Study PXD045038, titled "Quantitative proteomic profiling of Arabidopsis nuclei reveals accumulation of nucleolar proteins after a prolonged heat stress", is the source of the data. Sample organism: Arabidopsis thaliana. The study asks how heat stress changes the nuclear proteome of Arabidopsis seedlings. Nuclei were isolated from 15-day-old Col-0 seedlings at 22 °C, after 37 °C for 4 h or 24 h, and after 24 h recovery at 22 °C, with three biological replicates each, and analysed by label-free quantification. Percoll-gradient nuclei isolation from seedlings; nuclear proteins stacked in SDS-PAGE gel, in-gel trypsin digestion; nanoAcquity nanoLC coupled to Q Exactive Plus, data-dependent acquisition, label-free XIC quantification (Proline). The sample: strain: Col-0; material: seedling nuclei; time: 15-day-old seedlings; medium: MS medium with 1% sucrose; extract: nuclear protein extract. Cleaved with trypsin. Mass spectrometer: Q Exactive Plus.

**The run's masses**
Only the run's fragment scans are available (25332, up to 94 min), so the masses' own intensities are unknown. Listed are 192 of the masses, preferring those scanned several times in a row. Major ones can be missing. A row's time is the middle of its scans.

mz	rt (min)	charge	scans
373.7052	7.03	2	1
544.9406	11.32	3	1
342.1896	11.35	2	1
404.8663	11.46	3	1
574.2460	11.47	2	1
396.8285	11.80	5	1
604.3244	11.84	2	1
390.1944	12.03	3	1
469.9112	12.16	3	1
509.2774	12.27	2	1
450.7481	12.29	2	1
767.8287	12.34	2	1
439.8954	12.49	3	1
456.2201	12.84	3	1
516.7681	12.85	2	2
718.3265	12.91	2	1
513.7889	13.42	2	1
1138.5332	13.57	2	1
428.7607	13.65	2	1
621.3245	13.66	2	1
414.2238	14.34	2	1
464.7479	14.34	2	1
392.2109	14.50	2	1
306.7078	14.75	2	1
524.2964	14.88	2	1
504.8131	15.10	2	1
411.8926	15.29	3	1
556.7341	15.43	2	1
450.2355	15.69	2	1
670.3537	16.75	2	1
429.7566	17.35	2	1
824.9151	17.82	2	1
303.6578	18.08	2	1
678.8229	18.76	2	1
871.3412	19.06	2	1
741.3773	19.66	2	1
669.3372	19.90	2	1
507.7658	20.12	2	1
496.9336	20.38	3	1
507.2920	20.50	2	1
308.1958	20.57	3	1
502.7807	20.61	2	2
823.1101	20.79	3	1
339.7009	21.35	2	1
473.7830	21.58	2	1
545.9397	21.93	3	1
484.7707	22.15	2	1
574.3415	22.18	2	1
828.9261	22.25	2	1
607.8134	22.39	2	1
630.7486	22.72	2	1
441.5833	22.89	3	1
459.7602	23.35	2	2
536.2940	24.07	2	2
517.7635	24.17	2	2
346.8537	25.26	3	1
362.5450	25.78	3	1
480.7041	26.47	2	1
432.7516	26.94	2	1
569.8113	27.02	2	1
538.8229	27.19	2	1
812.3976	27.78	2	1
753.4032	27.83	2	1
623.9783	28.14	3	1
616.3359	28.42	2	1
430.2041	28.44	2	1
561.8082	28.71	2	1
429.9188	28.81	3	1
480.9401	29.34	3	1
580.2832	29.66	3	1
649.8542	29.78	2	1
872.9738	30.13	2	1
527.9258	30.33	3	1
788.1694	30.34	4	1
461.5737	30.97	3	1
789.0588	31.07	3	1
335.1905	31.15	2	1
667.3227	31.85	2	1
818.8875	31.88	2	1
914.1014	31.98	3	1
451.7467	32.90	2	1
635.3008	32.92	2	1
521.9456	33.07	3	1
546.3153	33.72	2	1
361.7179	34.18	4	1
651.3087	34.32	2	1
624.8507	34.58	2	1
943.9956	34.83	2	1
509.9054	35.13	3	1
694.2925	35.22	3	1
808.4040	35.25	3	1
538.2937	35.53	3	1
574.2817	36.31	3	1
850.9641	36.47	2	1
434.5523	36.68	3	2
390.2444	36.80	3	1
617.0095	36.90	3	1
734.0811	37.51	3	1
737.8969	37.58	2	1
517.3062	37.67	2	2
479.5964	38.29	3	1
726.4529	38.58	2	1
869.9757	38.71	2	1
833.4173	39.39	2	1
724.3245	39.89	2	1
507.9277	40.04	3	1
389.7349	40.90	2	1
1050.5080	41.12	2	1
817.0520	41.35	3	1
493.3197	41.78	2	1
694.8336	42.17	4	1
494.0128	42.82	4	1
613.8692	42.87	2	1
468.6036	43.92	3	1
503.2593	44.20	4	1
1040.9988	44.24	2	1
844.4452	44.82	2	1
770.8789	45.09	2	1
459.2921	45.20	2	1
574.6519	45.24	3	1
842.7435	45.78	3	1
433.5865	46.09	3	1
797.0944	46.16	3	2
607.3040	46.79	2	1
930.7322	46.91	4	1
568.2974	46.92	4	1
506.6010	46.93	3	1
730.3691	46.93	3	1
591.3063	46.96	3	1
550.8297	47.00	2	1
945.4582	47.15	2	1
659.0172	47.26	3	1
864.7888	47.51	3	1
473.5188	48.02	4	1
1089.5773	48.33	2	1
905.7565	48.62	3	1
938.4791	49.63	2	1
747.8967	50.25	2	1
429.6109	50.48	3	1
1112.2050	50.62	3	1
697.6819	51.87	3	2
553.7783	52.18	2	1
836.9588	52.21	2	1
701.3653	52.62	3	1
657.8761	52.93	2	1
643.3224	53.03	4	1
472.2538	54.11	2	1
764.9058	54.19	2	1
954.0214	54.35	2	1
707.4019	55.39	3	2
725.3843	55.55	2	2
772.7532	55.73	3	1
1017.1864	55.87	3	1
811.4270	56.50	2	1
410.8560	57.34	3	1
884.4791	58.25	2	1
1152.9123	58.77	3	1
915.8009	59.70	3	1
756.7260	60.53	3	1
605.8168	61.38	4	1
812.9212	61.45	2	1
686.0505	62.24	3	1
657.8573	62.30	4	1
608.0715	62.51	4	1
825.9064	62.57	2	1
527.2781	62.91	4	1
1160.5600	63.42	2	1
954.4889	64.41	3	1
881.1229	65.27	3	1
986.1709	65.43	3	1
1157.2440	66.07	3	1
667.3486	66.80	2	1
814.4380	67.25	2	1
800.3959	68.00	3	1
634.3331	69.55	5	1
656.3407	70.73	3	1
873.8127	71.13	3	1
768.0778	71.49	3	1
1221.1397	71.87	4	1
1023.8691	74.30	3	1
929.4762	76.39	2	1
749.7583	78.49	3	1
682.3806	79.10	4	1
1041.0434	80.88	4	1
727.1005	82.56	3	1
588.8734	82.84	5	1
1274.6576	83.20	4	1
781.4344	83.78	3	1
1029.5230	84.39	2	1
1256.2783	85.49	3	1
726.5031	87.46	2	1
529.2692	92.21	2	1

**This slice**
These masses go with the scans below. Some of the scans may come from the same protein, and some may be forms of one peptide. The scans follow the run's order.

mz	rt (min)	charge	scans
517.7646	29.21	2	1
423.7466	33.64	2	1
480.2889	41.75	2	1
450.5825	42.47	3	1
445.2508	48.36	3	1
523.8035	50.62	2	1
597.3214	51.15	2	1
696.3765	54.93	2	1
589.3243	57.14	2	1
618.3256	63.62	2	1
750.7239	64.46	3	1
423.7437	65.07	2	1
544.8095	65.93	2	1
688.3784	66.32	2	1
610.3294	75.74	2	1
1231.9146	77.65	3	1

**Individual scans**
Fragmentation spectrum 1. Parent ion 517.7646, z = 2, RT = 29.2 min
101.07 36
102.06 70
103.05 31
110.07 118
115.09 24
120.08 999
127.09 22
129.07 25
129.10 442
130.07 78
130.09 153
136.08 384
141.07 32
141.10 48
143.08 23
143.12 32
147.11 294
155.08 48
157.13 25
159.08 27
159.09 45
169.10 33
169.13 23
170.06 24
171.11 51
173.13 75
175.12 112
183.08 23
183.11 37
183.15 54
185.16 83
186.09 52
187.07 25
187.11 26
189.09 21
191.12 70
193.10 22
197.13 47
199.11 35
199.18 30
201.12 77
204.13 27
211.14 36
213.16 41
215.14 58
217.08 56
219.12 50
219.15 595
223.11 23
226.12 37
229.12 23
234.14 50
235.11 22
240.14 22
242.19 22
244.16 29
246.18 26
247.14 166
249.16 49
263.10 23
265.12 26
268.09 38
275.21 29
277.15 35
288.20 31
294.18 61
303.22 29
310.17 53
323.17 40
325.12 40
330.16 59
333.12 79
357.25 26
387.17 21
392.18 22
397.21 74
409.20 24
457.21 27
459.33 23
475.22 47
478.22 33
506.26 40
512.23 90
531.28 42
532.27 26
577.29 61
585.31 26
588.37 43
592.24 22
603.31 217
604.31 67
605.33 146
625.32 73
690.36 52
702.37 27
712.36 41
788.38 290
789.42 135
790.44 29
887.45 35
Best hit: FVYLDSYK
Confidence in the match: 0.99
From: hypothetical protein (AT9943_LOCUS2847, A0A7G2DZ50)
Identified fragments:
- 120.08: Imm-F
- 219.15: a2
- 129.10: y1-H2O
- 136.08: Imm-Y
- 147.11: y1
- 788.38: y6
- 247.14: b2
- 130.09: y1-NH3
- 512.23: y4
- 201.12: int(LD-CO)
- 397.21: y3
- 625.32: y5
- 310.17: y2
- 249.16: int(YL-CO)
- 887.45: y7
- 277.15: int(YL)
- 229.12: int(LD)
- 392.18: int(YLD)

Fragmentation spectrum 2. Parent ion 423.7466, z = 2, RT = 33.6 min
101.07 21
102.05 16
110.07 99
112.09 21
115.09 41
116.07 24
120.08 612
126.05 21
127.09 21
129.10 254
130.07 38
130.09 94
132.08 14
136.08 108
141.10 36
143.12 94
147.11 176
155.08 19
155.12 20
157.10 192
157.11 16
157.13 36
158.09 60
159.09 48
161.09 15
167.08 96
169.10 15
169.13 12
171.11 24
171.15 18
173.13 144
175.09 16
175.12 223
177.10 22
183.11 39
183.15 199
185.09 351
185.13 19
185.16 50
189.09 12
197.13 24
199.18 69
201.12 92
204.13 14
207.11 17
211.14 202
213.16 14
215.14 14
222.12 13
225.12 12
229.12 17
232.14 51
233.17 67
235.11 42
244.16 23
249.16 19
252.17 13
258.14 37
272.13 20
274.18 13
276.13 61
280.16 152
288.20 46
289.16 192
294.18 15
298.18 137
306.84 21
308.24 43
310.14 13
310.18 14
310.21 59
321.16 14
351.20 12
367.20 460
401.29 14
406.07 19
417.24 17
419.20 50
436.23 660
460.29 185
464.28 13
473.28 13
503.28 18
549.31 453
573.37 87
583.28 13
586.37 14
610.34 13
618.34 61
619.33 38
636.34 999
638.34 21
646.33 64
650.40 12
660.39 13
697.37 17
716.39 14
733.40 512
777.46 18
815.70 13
Best hit: IPSIFGGR
Confidence in the match: 0.99
From: 18.1 kDa class I heat shock protein (HSP18.1, P19037) (or a close relative)
Identified fragments:
- 636.34: y6
- 436.23: y4
- 120.08: Imm-F
- 733.40: y7
- 367.20: y7++
- 549.31: y5
- 185.09: int(PS)
- 175.12: y1
- 211.14: b2
- 183.15: a2
- 157.10: int(PS-CO)
- 289.16: y3
- 280.16: b3-H2O
- 173.13: int(SI-CO)
- 298.18: b3
- 167.08: int(PS-H2O)
- 201.12: int(SI)
- 618.34: y6-H2O
- 158.09: y1-NH3
- 232.14: y2
- 419.20: y4-NH3
- 183.11: int(SI-H2O)
- 112.09: Imm-R-NH3
- 272.13: y3-NH3
- 157.11: y1-H2O

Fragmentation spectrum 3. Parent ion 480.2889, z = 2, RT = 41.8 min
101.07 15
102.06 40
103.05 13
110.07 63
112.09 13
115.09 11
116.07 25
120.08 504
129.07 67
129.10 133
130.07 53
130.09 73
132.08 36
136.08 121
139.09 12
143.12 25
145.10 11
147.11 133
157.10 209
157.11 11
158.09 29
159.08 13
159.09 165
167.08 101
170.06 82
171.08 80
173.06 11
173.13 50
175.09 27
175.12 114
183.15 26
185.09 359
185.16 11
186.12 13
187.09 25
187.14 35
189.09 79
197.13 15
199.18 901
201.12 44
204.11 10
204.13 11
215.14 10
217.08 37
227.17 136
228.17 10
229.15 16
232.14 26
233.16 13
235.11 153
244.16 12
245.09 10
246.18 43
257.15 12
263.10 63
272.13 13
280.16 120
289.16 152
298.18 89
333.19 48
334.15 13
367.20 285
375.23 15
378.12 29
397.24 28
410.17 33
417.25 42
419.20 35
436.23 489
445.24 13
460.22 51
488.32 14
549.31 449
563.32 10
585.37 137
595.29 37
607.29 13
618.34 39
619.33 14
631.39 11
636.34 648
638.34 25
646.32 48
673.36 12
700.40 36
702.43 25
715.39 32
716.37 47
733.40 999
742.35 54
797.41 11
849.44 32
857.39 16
Relative to scan 2, the neutral mass is about 113.08 Da heavier. The peaks in common include that scan's y1, y2, y3, y4, y5, y6 and y7++.
Best hit: LIPSIFGGR
Confidence in the match: 0.99
From: 18.1 kDa class I heat shock protein (HSP18.1, P19037) (or a close relative)
Identified fragments:
- 199.18: a2
- 636.34: y6
- 120.08: Imm-F
- 436.23: y4
- 549.31: y5
- 185.09: int(PS)
- 367.20: y7++
- 157.10: int(PS-CO)
- 289.16: y3
- 227.17: b2
- 175.12: y1
- 167.08: int(PS-H2O)
- 173.13: int(SI-CO)
- 716.37: y7-NH3
- 201.12: int(SI)
- 419.20: y4-NH3
- 158.09: y1-NH3
- 232.14: y2
- 272.13: y3-NH3
- 445.24: int(PSIF)
- 112.09: Imm-R-NH3

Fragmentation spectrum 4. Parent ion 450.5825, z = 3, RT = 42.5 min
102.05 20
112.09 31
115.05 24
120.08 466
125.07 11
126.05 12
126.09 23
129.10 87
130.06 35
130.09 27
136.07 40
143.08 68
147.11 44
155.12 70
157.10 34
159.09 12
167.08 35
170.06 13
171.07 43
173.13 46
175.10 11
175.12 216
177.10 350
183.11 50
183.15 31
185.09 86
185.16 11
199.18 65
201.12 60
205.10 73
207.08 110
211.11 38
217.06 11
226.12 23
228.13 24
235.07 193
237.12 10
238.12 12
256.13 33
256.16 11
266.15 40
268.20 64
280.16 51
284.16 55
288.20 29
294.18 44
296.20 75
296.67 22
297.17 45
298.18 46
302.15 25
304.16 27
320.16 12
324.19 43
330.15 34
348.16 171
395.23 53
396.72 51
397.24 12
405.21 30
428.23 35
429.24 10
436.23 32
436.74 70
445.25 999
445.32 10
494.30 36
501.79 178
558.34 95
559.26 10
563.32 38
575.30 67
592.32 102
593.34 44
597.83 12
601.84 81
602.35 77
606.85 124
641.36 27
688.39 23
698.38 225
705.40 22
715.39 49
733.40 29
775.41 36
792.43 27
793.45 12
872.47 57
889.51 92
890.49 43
Best hit: M(ox)SLIPSIFGGRR
Confidence in the match: 0.99
From: 18.1 kDa class I heat shock protein (HSP18.1, P19037) (or a close relative)
Identified fragments:
- 445.25: y8++
- 120.08: Imm-F
- 177.10: int(FG-CO)
- 175.12: y1
- 235.07: b2
- 501.79: y9++
- 348.16: b3
- 207.08: a2
- 592.32: y5
- 558.34: y10++
- 889.51: y8
- 185.09: int(PS)
- 601.84: y11++
- 205.10: int(FG)
- 436.74: y8-NH3++
- 575.30: y5-NH3
- 201.12: int(SL)
- 872.47: y8-NH3
- 284.16: b3-CH4SO
- 280.16: int(IPS-H2O)
- 396.72: y7++
- 183.11: int(SL-H2O)
- 298.18: int(IPS)
- 173.13: int(SL-CO)
- 593.34: y11-NH3++
- 171.07: b2-CH4SO
- 775.41: y7-NH3
- 428.23: y4-NH3
- 167.08: int(PS-H2O)
- 330.15: b3-H2O
- 157.10: int(PS-CO)
- 112.09: Imm-R-NH3
- 405.21: int(SIFG)
- 792.43: y7
- 115.05: int(GG)
- 688.39: y6-NH3
- 705.40: y6
- 296.67: y5++
- 320.16: a3
- 397.24: b4-CH4SO
- 217.06: b2-H2O

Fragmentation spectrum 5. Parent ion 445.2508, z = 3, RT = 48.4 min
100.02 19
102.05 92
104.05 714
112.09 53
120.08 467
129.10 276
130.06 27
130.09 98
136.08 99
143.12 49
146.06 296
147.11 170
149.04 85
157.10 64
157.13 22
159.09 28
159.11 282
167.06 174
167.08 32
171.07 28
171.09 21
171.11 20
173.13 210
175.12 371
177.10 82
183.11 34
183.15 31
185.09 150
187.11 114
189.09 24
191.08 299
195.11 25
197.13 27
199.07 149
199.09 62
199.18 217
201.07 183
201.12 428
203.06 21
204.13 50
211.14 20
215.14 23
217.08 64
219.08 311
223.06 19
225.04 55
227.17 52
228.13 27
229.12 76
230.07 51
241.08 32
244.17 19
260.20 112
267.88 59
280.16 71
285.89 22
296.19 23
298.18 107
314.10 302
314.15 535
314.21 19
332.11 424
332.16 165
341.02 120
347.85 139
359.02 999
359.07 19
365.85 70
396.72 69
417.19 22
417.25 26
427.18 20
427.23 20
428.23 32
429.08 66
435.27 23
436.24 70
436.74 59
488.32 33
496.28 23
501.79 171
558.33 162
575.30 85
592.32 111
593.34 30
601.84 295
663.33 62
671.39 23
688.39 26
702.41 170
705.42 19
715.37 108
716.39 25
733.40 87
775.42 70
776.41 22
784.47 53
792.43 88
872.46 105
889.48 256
Against scan 4, the neutral mass is about 16.00 Da lighter. Shared peaks include scan 4's y1, y5, y7, y7++, y9++, y10++ and y11++. Shifted by that mass: scan 4's b2 to 219.08, b3 to 332.16.
Best hit: MSLIPSIFGGRR
Confidence in the match: 0.99
From: 18.1 kDa class I heat shock protein (HSP18.1, P19037) (or a close relative)
Identified fragments:
- 104.05: Imm-M
- 314.15: b3-H2O
- 120.08: Imm-F
- 175.12: y1
- 219.08: b2
- 191.08: a2
- 601.84: y11++
- 889.48: b8
- 201.07: b2-H2O
- 501.79: y9++
- 332.16: b3
- 558.33: y10++
- 592.32: y5
- 298.18: int(IPS)
- 872.46: y8-NH3
- 792.43: y7
- 575.30: y5-NH3
- 280.16: int(IPS-H2O)
- 775.42: y7-NH3
- 436.24: y8-H2O++
- 396.72: y7++
- 436.74: y8-NH3++
- 112.09: Imm-R-NH3
- 428.23: y4-NH3
- 593.34: y11-NH3++
- 688.39: y6-NH3
- 296.19: int(SLI-H2O)
- 427.23: b4-H2O
- 314.21: int(SLI)
- 705.42: y6

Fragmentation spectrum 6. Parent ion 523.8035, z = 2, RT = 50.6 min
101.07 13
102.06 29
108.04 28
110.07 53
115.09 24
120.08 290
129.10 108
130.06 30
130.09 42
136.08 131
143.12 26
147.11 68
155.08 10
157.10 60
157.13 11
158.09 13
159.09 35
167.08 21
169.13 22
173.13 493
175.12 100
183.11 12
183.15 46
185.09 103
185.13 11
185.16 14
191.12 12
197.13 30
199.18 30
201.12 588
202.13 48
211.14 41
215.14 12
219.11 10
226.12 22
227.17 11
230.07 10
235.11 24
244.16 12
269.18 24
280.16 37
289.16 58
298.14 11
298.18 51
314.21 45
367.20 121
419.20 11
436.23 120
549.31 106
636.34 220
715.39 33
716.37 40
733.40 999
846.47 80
Relative to scan 3, this peptide measures about 87.03 Da heavier. Shared peaks include scan 3's y1, y3, y4, y5, y6 and y7++. Moved by the same mass: scan 3's b2 to 314.21 (b3 here).
Best hit: SLIPSIFGGR
Confidence in the match: 0.99
From: 18.1 kDa class I heat shock protein (HSP18.1, P19037) (or a close relative)
Identified fragments:
- 201.12: b2
- 173.13: a2
- 120.08: Imm-F
- 636.34: y6
- 367.20: y7++
- 436.23: y4
- 549.31: y5
- 185.09: int(PS)
- 175.12: y1
- 846.47: y8
- 157.10: int(PS-CO)
- 289.16: y3
- 298.18: int(IPS)
- 202.13: b2 isotope
- 183.15: int(IP-CO)
- 314.21: b3
- 211.14: int(IP)
- 716.37: y7-NH3
- 280.16: int(IPS-H2O)
- 199.18: int(LI-CO)
- 167.08: int(PS-H2O)
- 158.09: y1-NH3
- 183.11: b2-H2O
- 419.20: y4-NH3
- 227.17: int(LI)

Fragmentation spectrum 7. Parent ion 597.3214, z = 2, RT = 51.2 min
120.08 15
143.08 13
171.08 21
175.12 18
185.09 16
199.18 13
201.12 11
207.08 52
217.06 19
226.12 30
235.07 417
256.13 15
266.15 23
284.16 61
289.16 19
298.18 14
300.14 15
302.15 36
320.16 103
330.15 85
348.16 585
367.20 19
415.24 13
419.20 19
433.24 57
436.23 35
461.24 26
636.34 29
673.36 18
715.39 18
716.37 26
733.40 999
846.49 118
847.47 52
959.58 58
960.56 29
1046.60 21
Compared with scan 4, this peptide measures about 156.10 Da lighter. Shared peaks include scan 4's b2, b3 and y1. Moved by the same mass, divided by the ion's charge: scan 4's y5 to 436.23 (y4 here), y7 to 636.34 (y6 here), y8 to 733.40 (y7 here), y8++ to 367.20 (y7++ here).
Best hit: M(ox)SLIPSIFGGR
Confidence in the match: 0.99
From: 18.1 kDa class I heat shock protein (HSP18.1, P19037) (or a close relative)
Identified fragments:
- 733.40: y7
- 348.16: b3
- 235.07: b2
- 846.49: y8
- 320.16: a3
- 330.15: b3-H2O
- 284.16: b3-CH4SO
- 959.58: y9
- 433.24: a4
- 207.08: a2
- 436.23: y4
- 636.34: y6
- 716.37: y7-NH3
- 461.24: b4
- 1046.60: y10
- 171.08: b2-CH4SO
- 289.16: y3
- 217.06: b2-H2O
- 367.20: y7++
- 419.20: y4-NH3
- 175.12: y1
- 715.39: y7-H2O
- 185.09: int(PS)
- 120.08: Imm-F
- 298.18: int(IPS)
- 415.24: y8-NH3++
- 201.12: int(SL)

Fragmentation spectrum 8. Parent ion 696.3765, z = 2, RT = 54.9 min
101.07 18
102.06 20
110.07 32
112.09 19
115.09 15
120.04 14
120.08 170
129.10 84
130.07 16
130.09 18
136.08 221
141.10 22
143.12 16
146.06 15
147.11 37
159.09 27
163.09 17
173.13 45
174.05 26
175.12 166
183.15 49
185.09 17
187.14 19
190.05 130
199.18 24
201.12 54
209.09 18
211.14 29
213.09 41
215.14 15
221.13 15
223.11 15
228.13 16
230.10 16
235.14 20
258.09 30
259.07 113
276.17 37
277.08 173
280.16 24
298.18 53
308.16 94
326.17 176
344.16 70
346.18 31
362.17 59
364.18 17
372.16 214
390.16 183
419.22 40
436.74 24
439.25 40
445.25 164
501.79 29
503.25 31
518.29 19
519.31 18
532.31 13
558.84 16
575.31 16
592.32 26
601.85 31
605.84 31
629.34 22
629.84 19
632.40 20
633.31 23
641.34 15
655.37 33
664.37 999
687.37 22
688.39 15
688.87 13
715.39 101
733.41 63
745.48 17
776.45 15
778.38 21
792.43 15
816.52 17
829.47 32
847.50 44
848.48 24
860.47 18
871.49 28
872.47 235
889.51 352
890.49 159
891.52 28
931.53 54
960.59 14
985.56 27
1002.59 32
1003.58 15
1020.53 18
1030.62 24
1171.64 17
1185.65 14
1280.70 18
Against scan 4, the neutral mass is about 42.01 Da heavier. Shared peaks include scan 4's y1, y5, y7, y8, y8++, y9++ and y11++. Shifted by that mass: that scan's b2 to 277.08, b3 to 390.16.
Best hit: (ac)-M(ox)SLIPSIFGGRR
Confidence in the match: 0.99
From: 18.1 kDa class I heat shock protein (HSP18.1, P19037) (or a close relative)
Identified fragments:
- 664.37: parent-CH4SO++
- 889.51: y8
- 872.47: y8-NH3
- 372.16: b3-H2O
- 390.16: b3
- 326.17: b3-CH4SO
- 277.08: b2
- 120.08: Imm-F
- 175.12: y1
- 445.25: y8++
- 190.05: b1
- 259.07: b2-H2O
- 362.17: a3
- 298.18: int(IPS)
- 213.09: b2-CH4SO
- 439.25: b4-CH4SO
- 1002.59: y9
- 601.85: y11++
- 503.25: b4
- 501.79: y9++
- 871.49: y8-H2O
- 985.56: y9-NH3
- 592.32: y5
- 436.74: y8-NH3++
- 280.16: int(IPS-H2O)
- 687.37: parent-H2O++
- 112.09: Imm-R-NH3
- 575.31: y5-NH3
- 792.43: y7
- 688.39: y6-NH3
- 1185.65: y11-NH3

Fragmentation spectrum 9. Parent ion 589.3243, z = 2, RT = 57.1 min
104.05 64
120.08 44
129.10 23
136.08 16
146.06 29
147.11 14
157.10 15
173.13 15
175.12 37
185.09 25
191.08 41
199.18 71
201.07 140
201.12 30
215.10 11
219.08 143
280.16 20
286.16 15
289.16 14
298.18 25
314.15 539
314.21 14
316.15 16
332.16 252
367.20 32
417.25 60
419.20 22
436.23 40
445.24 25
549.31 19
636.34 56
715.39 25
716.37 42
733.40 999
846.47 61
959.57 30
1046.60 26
Against scan 7, the neutral mass is about 15.99 Da lighter. Shared peaks include scan 7's y1, y3, y4, y6, y7++, y9 and y10. Shifted by that mass: scan 7's b2 to 219.08, b3 to 332.16, b4 to 445.24.
Best hit: MSLIPSIFGGR
Confidence in the match: 0.99
From: 18.1 kDa class I heat shock protein (HSP18.1, P19037) (or a close relative)
Identified fragments:
- 314.15: b3-H2O
- 332.16: b3
- 219.08: b2
- 201.07: b2-H2O
- 104.05: Imm-M
- 417.25: a4
- 636.34: y6
- 120.08: Imm-F
- 716.37: y7-NH3
- 191.08: a2
- 436.23: y4
- 175.12: y1
- 367.20: y7++
- 959.57: y9
- 201.12: int(SL)
- 1046.60: y10
- 715.39: y7-H2O
- 185.09: int(PS)
- 445.24: b4
- 298.18: int(IPS)
- 419.20: y4-NH3
- 280.16: int(IPS-H2O)
- 549.31: y5
- 173.13: int(SL-CO)
- 157.10: int(PS-CO)
- 289.16: y3

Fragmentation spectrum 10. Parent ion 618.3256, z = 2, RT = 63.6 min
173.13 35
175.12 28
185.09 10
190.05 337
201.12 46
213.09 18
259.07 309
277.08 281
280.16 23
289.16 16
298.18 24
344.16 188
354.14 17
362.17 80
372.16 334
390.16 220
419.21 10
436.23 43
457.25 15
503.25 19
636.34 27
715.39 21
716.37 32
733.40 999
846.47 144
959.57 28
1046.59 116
Compared with scan 7, this peptide measures about 42.01 Da heavier. Recurring here: that scan's y1, y3, y4, y6, y7, y9 and y10. Shifted by that mass: that scan's b2 to 277.08, b3 to 390.16, b4 to 503.25.
Best hit: (ac)-M(ox)SLIPSIFGGR
Confidence in the match: 0.99
From: 18.1 kDa class I heat shock protein (HSP18.1, P19037) (or a close relative)
Identified fragments:
- 733.40: y7
- 190.05: b1
- 372.16: b3-H2O
- 259.07: b2-H2O
- 277.08: b2
- 390.16: b3
- 846.47: y8
- 1046.59: y10
- 362.17: a3
- 201.12: int(SL)
- 436.23: y4
- 173.13: int(SL-CO)
- 716.37: y7-NH3
- 959.57: y9
- 175.12: y1
- 636.34: y6
- 298.18: int(IPS)
- 280.16: int(IPS-H2O)
- 715.39: y7-H2O
- 503.25: b4
- 213.09: b2-CH4SO
- 289.16: y3
- 185.09: int(PS)
- 419.21: y4-NH3

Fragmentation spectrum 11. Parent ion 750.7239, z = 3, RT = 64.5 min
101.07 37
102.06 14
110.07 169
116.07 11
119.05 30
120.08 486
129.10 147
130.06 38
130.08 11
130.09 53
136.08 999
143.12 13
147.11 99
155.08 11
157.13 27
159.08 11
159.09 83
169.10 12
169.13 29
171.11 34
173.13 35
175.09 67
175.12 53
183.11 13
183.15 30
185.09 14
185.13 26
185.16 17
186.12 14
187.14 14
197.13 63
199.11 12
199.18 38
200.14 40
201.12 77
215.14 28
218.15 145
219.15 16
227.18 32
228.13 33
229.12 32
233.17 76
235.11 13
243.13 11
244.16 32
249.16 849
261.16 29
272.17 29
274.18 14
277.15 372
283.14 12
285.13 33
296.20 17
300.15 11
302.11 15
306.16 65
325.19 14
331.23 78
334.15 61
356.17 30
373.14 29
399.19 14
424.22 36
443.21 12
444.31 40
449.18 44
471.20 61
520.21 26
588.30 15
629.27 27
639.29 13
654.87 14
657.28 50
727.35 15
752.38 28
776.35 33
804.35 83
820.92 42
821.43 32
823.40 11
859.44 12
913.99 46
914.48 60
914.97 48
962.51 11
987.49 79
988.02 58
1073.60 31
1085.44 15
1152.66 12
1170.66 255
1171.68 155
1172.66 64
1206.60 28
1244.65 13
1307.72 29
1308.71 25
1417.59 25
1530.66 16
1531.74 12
Best hit: YLFWDAFHPTETANILLAK
Confidence in the match: 0.99
From: hypothetical protein (AT9943_LOCUS2847, A0A7G2DZ50)
Identified fragments:
- 136.08: Imm-Y
- 249.16: a2
- 120.08: Imm-F
- 277.15: b2
- 1170.66: y11
- 110.07: Imm-H
- 129.10: y1-H2O
- 218.15: y2
- 147.11: y1
- 159.09: Imm-W
- 987.49: y17++
- 331.23: y3
- 201.12: y2-NH3
- 233.17: int(LF-CO)
- 471.20: int(DAFH)
- 914.48: y16++ isotope
- 130.09: y1-NH3
- 913.99: y16++
- 449.18: int(FWD)
- 820.92: y15++
- 444.31: y4
- 200.14: y2-H2O
- 199.18: int(IL-CO)
- 424.22: b3
- 171.11: int(PT-CO)
- 285.13: int(FH)
- 228.13: int(NI)
- 227.18: int(IL)
- 1073.60: y10
- 356.17: int(AFH)
- 261.16: int(LF)
- 373.14: int(WDA)
- 1307.72: y12
- 157.13: int(LA-CO)
- 185.13: int(LA)
- 302.11: int(WD)
- 102.06: Imm-E
- 199.11: int(PT)
- 1152.66: y11-H2O

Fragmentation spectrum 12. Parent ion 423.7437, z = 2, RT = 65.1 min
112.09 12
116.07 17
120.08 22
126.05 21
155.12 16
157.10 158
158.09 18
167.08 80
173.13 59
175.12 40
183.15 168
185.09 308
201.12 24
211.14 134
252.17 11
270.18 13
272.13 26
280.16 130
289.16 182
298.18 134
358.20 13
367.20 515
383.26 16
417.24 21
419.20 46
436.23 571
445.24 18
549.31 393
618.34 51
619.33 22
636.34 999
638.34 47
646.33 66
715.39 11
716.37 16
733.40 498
The same precursor as scan 2, but 31 min later. Recurring here: scan 2's b3, y1, y3, y4, y5, y6, y7 and y7++.
Best hit: IPSIFGGR
Confidence in the match: 0.99
From: 18.1 kDa class I heat shock protein (HSP18.1, P19037) (or a close relative)
Identified fragments:
- 636.34: y6
- 436.23: y4
- 367.20: y7++
- 733.40: y7
- 549.31: y5
- 185.09: int(PS)
- 289.16: y3
- 183.15: a2
- 157.10: int(PS-CO)
- 211.14: b2
- 298.18: b3
- 280.16: b3-H2O
- 167.08: int(PS-H2O)
- 173.13: int(SI-CO)
- 419.20: y4-NH3
- 175.12: y1
- 272.13: y3-NH3
- 201.12: int(SI)
- 120.08: Imm-F
- 158.09: y1-NH3
- 445.24: int(PSIF)
- 716.37: y7-NH3
- 358.20: y7-H2O++
- 270.18: a3
- 112.09: Imm-R-NH3
- 715.39: y7-H2O

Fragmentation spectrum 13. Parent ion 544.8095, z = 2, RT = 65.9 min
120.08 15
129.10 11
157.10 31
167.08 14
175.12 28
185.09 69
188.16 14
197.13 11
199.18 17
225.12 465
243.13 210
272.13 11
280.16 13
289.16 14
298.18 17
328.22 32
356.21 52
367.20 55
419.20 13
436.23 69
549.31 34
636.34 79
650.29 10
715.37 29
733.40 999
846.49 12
Relative to scan 6, this peptide measures about 42.01 Da heavier. Recurring here: that scan's y1, y3, y4, y5, y6, y7++ and y8. Shifted by that mass: that scan's b2 to 243.13, b3 to 356.21.
Best hit: (ac)-SLIPSIFGGR
Confidence in the match: 0.99
From: 18.1 kDa class I heat shock protein (HSP18.1, P19037) (or a close relative)
Identified fragments:
- 733.40: y7
- 225.12: b2-H2O
- 243.13: b2
- 636.34: y6
- 185.09: int(PS)
- 436.23: y4
- 367.20: y7++
- 356.21: b3
- 549.31: y5
- 328.22: a3
- 157.10: int(PS-CO)
- 175.12: y1
- 298.18: int(IPS)
- 120.08: Imm-F
- 167.08: int(PS-H2O)
- 289.16: y3
- 419.20: y4-NH3
- 280.16: int(IPS-H2O)
- 846.49: y8
- 272.13: y3-NH3

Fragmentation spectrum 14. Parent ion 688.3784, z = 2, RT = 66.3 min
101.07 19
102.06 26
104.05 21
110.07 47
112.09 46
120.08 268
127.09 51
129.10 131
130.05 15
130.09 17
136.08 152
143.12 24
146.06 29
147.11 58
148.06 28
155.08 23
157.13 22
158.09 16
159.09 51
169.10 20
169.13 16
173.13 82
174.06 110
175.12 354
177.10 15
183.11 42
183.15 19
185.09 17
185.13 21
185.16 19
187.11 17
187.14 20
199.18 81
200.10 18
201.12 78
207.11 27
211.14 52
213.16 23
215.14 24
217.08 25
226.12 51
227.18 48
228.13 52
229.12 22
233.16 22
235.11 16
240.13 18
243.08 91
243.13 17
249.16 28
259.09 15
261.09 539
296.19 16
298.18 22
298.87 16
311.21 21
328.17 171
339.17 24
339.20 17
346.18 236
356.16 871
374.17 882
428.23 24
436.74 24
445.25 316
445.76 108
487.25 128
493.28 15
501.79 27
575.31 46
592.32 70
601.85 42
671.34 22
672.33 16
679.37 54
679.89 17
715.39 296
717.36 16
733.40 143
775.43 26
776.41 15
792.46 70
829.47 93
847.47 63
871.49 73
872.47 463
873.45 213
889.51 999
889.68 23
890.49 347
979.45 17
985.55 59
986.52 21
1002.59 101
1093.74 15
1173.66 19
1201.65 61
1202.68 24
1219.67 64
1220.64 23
Against scan 8, the neutral mass is about 16.00 Da lighter. Recurring here: scan 8's y1, y5, y8, y8++, y9, y9++ and y11++. Moved by the same mass: scan 8's b1 to 174.06, b2 to 261.09, b3 to 374.17, b4 to 487.25.
Best hit: (ac)-MSLIPSIFGGRR
Confidence in the match: 0.99
From: 18.1 kDa class I heat shock protein (HSP18.1, P19037) (or a close relative)
Identified fragments:
- 889.51: y8
- 374.17: b3
- 356.16: b3-H2O
- 261.09: b2
- 872.47: y8-NH3
- 175.12: y1
- 445.25: y8++
- 120.08: Imm-F
- 346.18: a3
- 487.25: b4
- 174.06: b1
- 1002.59: y9
- 243.08: b2-H2O
- 173.13: int(SL-CO)
- 199.18: int(LI-CO)
- 201.12: int(SL)
- 871.49: y8-H2O
- 592.32: y5
- 792.46: y7
- 1201.65: b11
- 985.55: y9-NH3
- 679.37: parent-H2O++
- 211.14: int(IP)
- 227.18: int(LI)
- 112.09: Imm-R-NH3
- 575.31: y5-NH3
- 601.85: y11++
- 183.11: int(SL-H2O)
- 146.06: a1
- 501.79: y9++
- 775.43: y7-NH3
- 428.23: y4-NH3
- 436.74: y8-NH3++
- 671.34: b6
- 298.18: int(IPS)
- 104.05: Imm-M
- 183.15: int(IP-CO)
- 185.09: int(PS)
- 158.09: y1-NH3
- 493.28: y9-NH3++

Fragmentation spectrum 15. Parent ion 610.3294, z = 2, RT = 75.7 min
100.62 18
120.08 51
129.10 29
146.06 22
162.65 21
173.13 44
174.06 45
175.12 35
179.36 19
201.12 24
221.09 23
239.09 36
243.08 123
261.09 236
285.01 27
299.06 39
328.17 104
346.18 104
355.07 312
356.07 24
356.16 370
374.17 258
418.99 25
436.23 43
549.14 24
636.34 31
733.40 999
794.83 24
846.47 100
Against scan 10, the neutral mass is about 15.99 Da lighter. Recurring here: that scan's y1, y4, y6, y7 and y8. Moved by the same mass: that scan's b1 to 174.06, b2 to 261.09, b3 to 374.17.
Best hit: (ac)-MSLIPSIFGGR
Confidence in the match: 0.99
From: 18.1 kDa class I heat shock protein (HSP18.1, P19037) (or a close relative)
Identified fragments:
- 733.40: y7
- 356.16: b3-H2O
- 374.17: b3
- 261.09: b2
- 243.08: b2-H2O
- 346.18: a3
- 846.47: y8
- 120.08: Imm-F
- 174.06: b1
- 173.13: int(SL-CO)
- 436.23: y4
- 175.12: y1
- 636.34: y6
- 201.12: int(SL)
- 146.06: a1

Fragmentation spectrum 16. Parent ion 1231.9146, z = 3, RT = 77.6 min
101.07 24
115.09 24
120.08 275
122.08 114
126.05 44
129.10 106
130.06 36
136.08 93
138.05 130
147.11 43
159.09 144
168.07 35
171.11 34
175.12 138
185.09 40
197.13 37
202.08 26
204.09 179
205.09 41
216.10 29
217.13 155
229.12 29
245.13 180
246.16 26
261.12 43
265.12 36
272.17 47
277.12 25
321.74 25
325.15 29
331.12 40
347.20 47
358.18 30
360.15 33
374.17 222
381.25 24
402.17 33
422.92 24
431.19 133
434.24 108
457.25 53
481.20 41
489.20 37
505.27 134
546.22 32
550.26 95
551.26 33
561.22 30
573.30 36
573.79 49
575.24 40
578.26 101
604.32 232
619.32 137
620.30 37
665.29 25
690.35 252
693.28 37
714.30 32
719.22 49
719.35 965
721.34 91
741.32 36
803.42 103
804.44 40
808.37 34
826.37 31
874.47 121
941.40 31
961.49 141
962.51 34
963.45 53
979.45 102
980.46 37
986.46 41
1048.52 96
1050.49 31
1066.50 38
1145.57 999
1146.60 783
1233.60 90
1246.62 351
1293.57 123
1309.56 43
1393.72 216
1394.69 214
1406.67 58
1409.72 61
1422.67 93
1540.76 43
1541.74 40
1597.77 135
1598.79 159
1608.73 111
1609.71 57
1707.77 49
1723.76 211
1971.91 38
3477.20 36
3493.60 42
Best hit: RSNVFDPFSQDLW(ox)DPFEGFFTPSSALANASTAR
Confidence in the match: 0.75
From: 18.1 kDa class I heat shock protein (HSP18.1, P19037), if the peptide is right
Identified fragments:
- 1145.57: y12
- 719.35: b6
- 1246.62: y13
- 120.08: Imm-F
- 690.35: y7
- 604.32: b5
- 1393.72: y14
- 1723.76: b14
- 245.13: int(PF)
- 1598.79: y16 isotope
- 217.13: int(PF-CO)
- 159.09: Imm-W
- 961.49: y10
- 175.12: y1
- 619.32: y6
- 1597.77: y16
- 505.27: y5
- 431.19: int(DLW(ox))
- 1293.57: b11
- 874.47: y9
- 1608.73: b13
- 434.24: y4
- 803.42: y8
- 578.26: int(PFEGF)
- 1048.52: y11
- 1406.67: b12
- 963.45: b8
- 457.25: b4
- 347.20: y3
- 1540.76: y15
- 205.09: int(GF)
- 185.09: int(PS)
- 331.12: int(SQD)
- 575.24: int(PFSQD)
- 489.20: int(DPFE)
- 573.30: y12++
- 360.15: int(FDP)
- 546.22: int(DLW(ox)D)
- 1050.49: b9
- 358.18: b3
- 216.10: int(SQ)
- 229.12: int(DL)
- 246.16: y2
- 202.08: int(SN)
- 277.12: int(FE)
- 101.07: Imm-Q

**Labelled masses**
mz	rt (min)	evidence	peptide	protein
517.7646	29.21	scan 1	FVYLDSYK	hypothetical protein (A0A7G2DZ50)
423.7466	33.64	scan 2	IPSIFGGR	HSP18.1 (or a close relative)
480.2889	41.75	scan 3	LIPSIFGGR	HSP18.1 (or a close relative)
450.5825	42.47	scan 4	M(ox)SLIPSIFGGRR	HSP18.1 (or a close relative)
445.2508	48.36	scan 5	MSLIPSIFGGRR	HSP18.1 (or a close relative)
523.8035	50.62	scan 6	SLIPSIFGGR	HSP18.1 (or a close relative)
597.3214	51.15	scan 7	M(ox)SLIPSIFGGR	HSP18.1 (or a close relative)
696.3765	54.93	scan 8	(ac)-M(ox)SLIPSIFGGRR	HSP18.1 (or a close relative)
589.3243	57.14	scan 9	MSLIPSIFGGR	HSP18.1 (or a close relative)
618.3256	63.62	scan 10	(ac)-M(ox)SLIPSIFGGR	HSP18.1 (or a close relative)
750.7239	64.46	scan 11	YLFWDAFHPTETANILLAK	hypothetical protein (A0A7G2DZ50)
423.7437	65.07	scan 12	IPSIFGGR	HSP18.1 (or a close relative)
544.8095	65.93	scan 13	(ac)-SLIPSIFGGR	HSP18.1 (or a close relative)
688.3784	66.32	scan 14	(ac)-MSLIPSIFGGRR	HSP18.1 (or a close relative)
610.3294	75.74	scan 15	(ac)-MSLIPSIFGGR	HSP18.1 (or a close relative)
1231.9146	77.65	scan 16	RSNVFDPFSQDLW(ox)DPFEGFFTPSSALANASTAR (uncertain)	HSP18.1, if the peptide is right

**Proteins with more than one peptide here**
- Scans 1 and 11: 2 peptides of hypothetical protein (AT9943_LOCUS2847, A0A7G2DZ50). These scans cover residues 390-397 and 443-461 of its 481 residues.
- Scans 2, 3, 4, 5, 6, 7, 8, 9, 10, 12, 13, 14 and 15: 5 peptides of 18.1 kDa class I heat shock protein (HSP18.1, P19037). These scans cover residues 1-12 of its 161 residues. Each could also come from a close relative. Scan 16 may belong here too.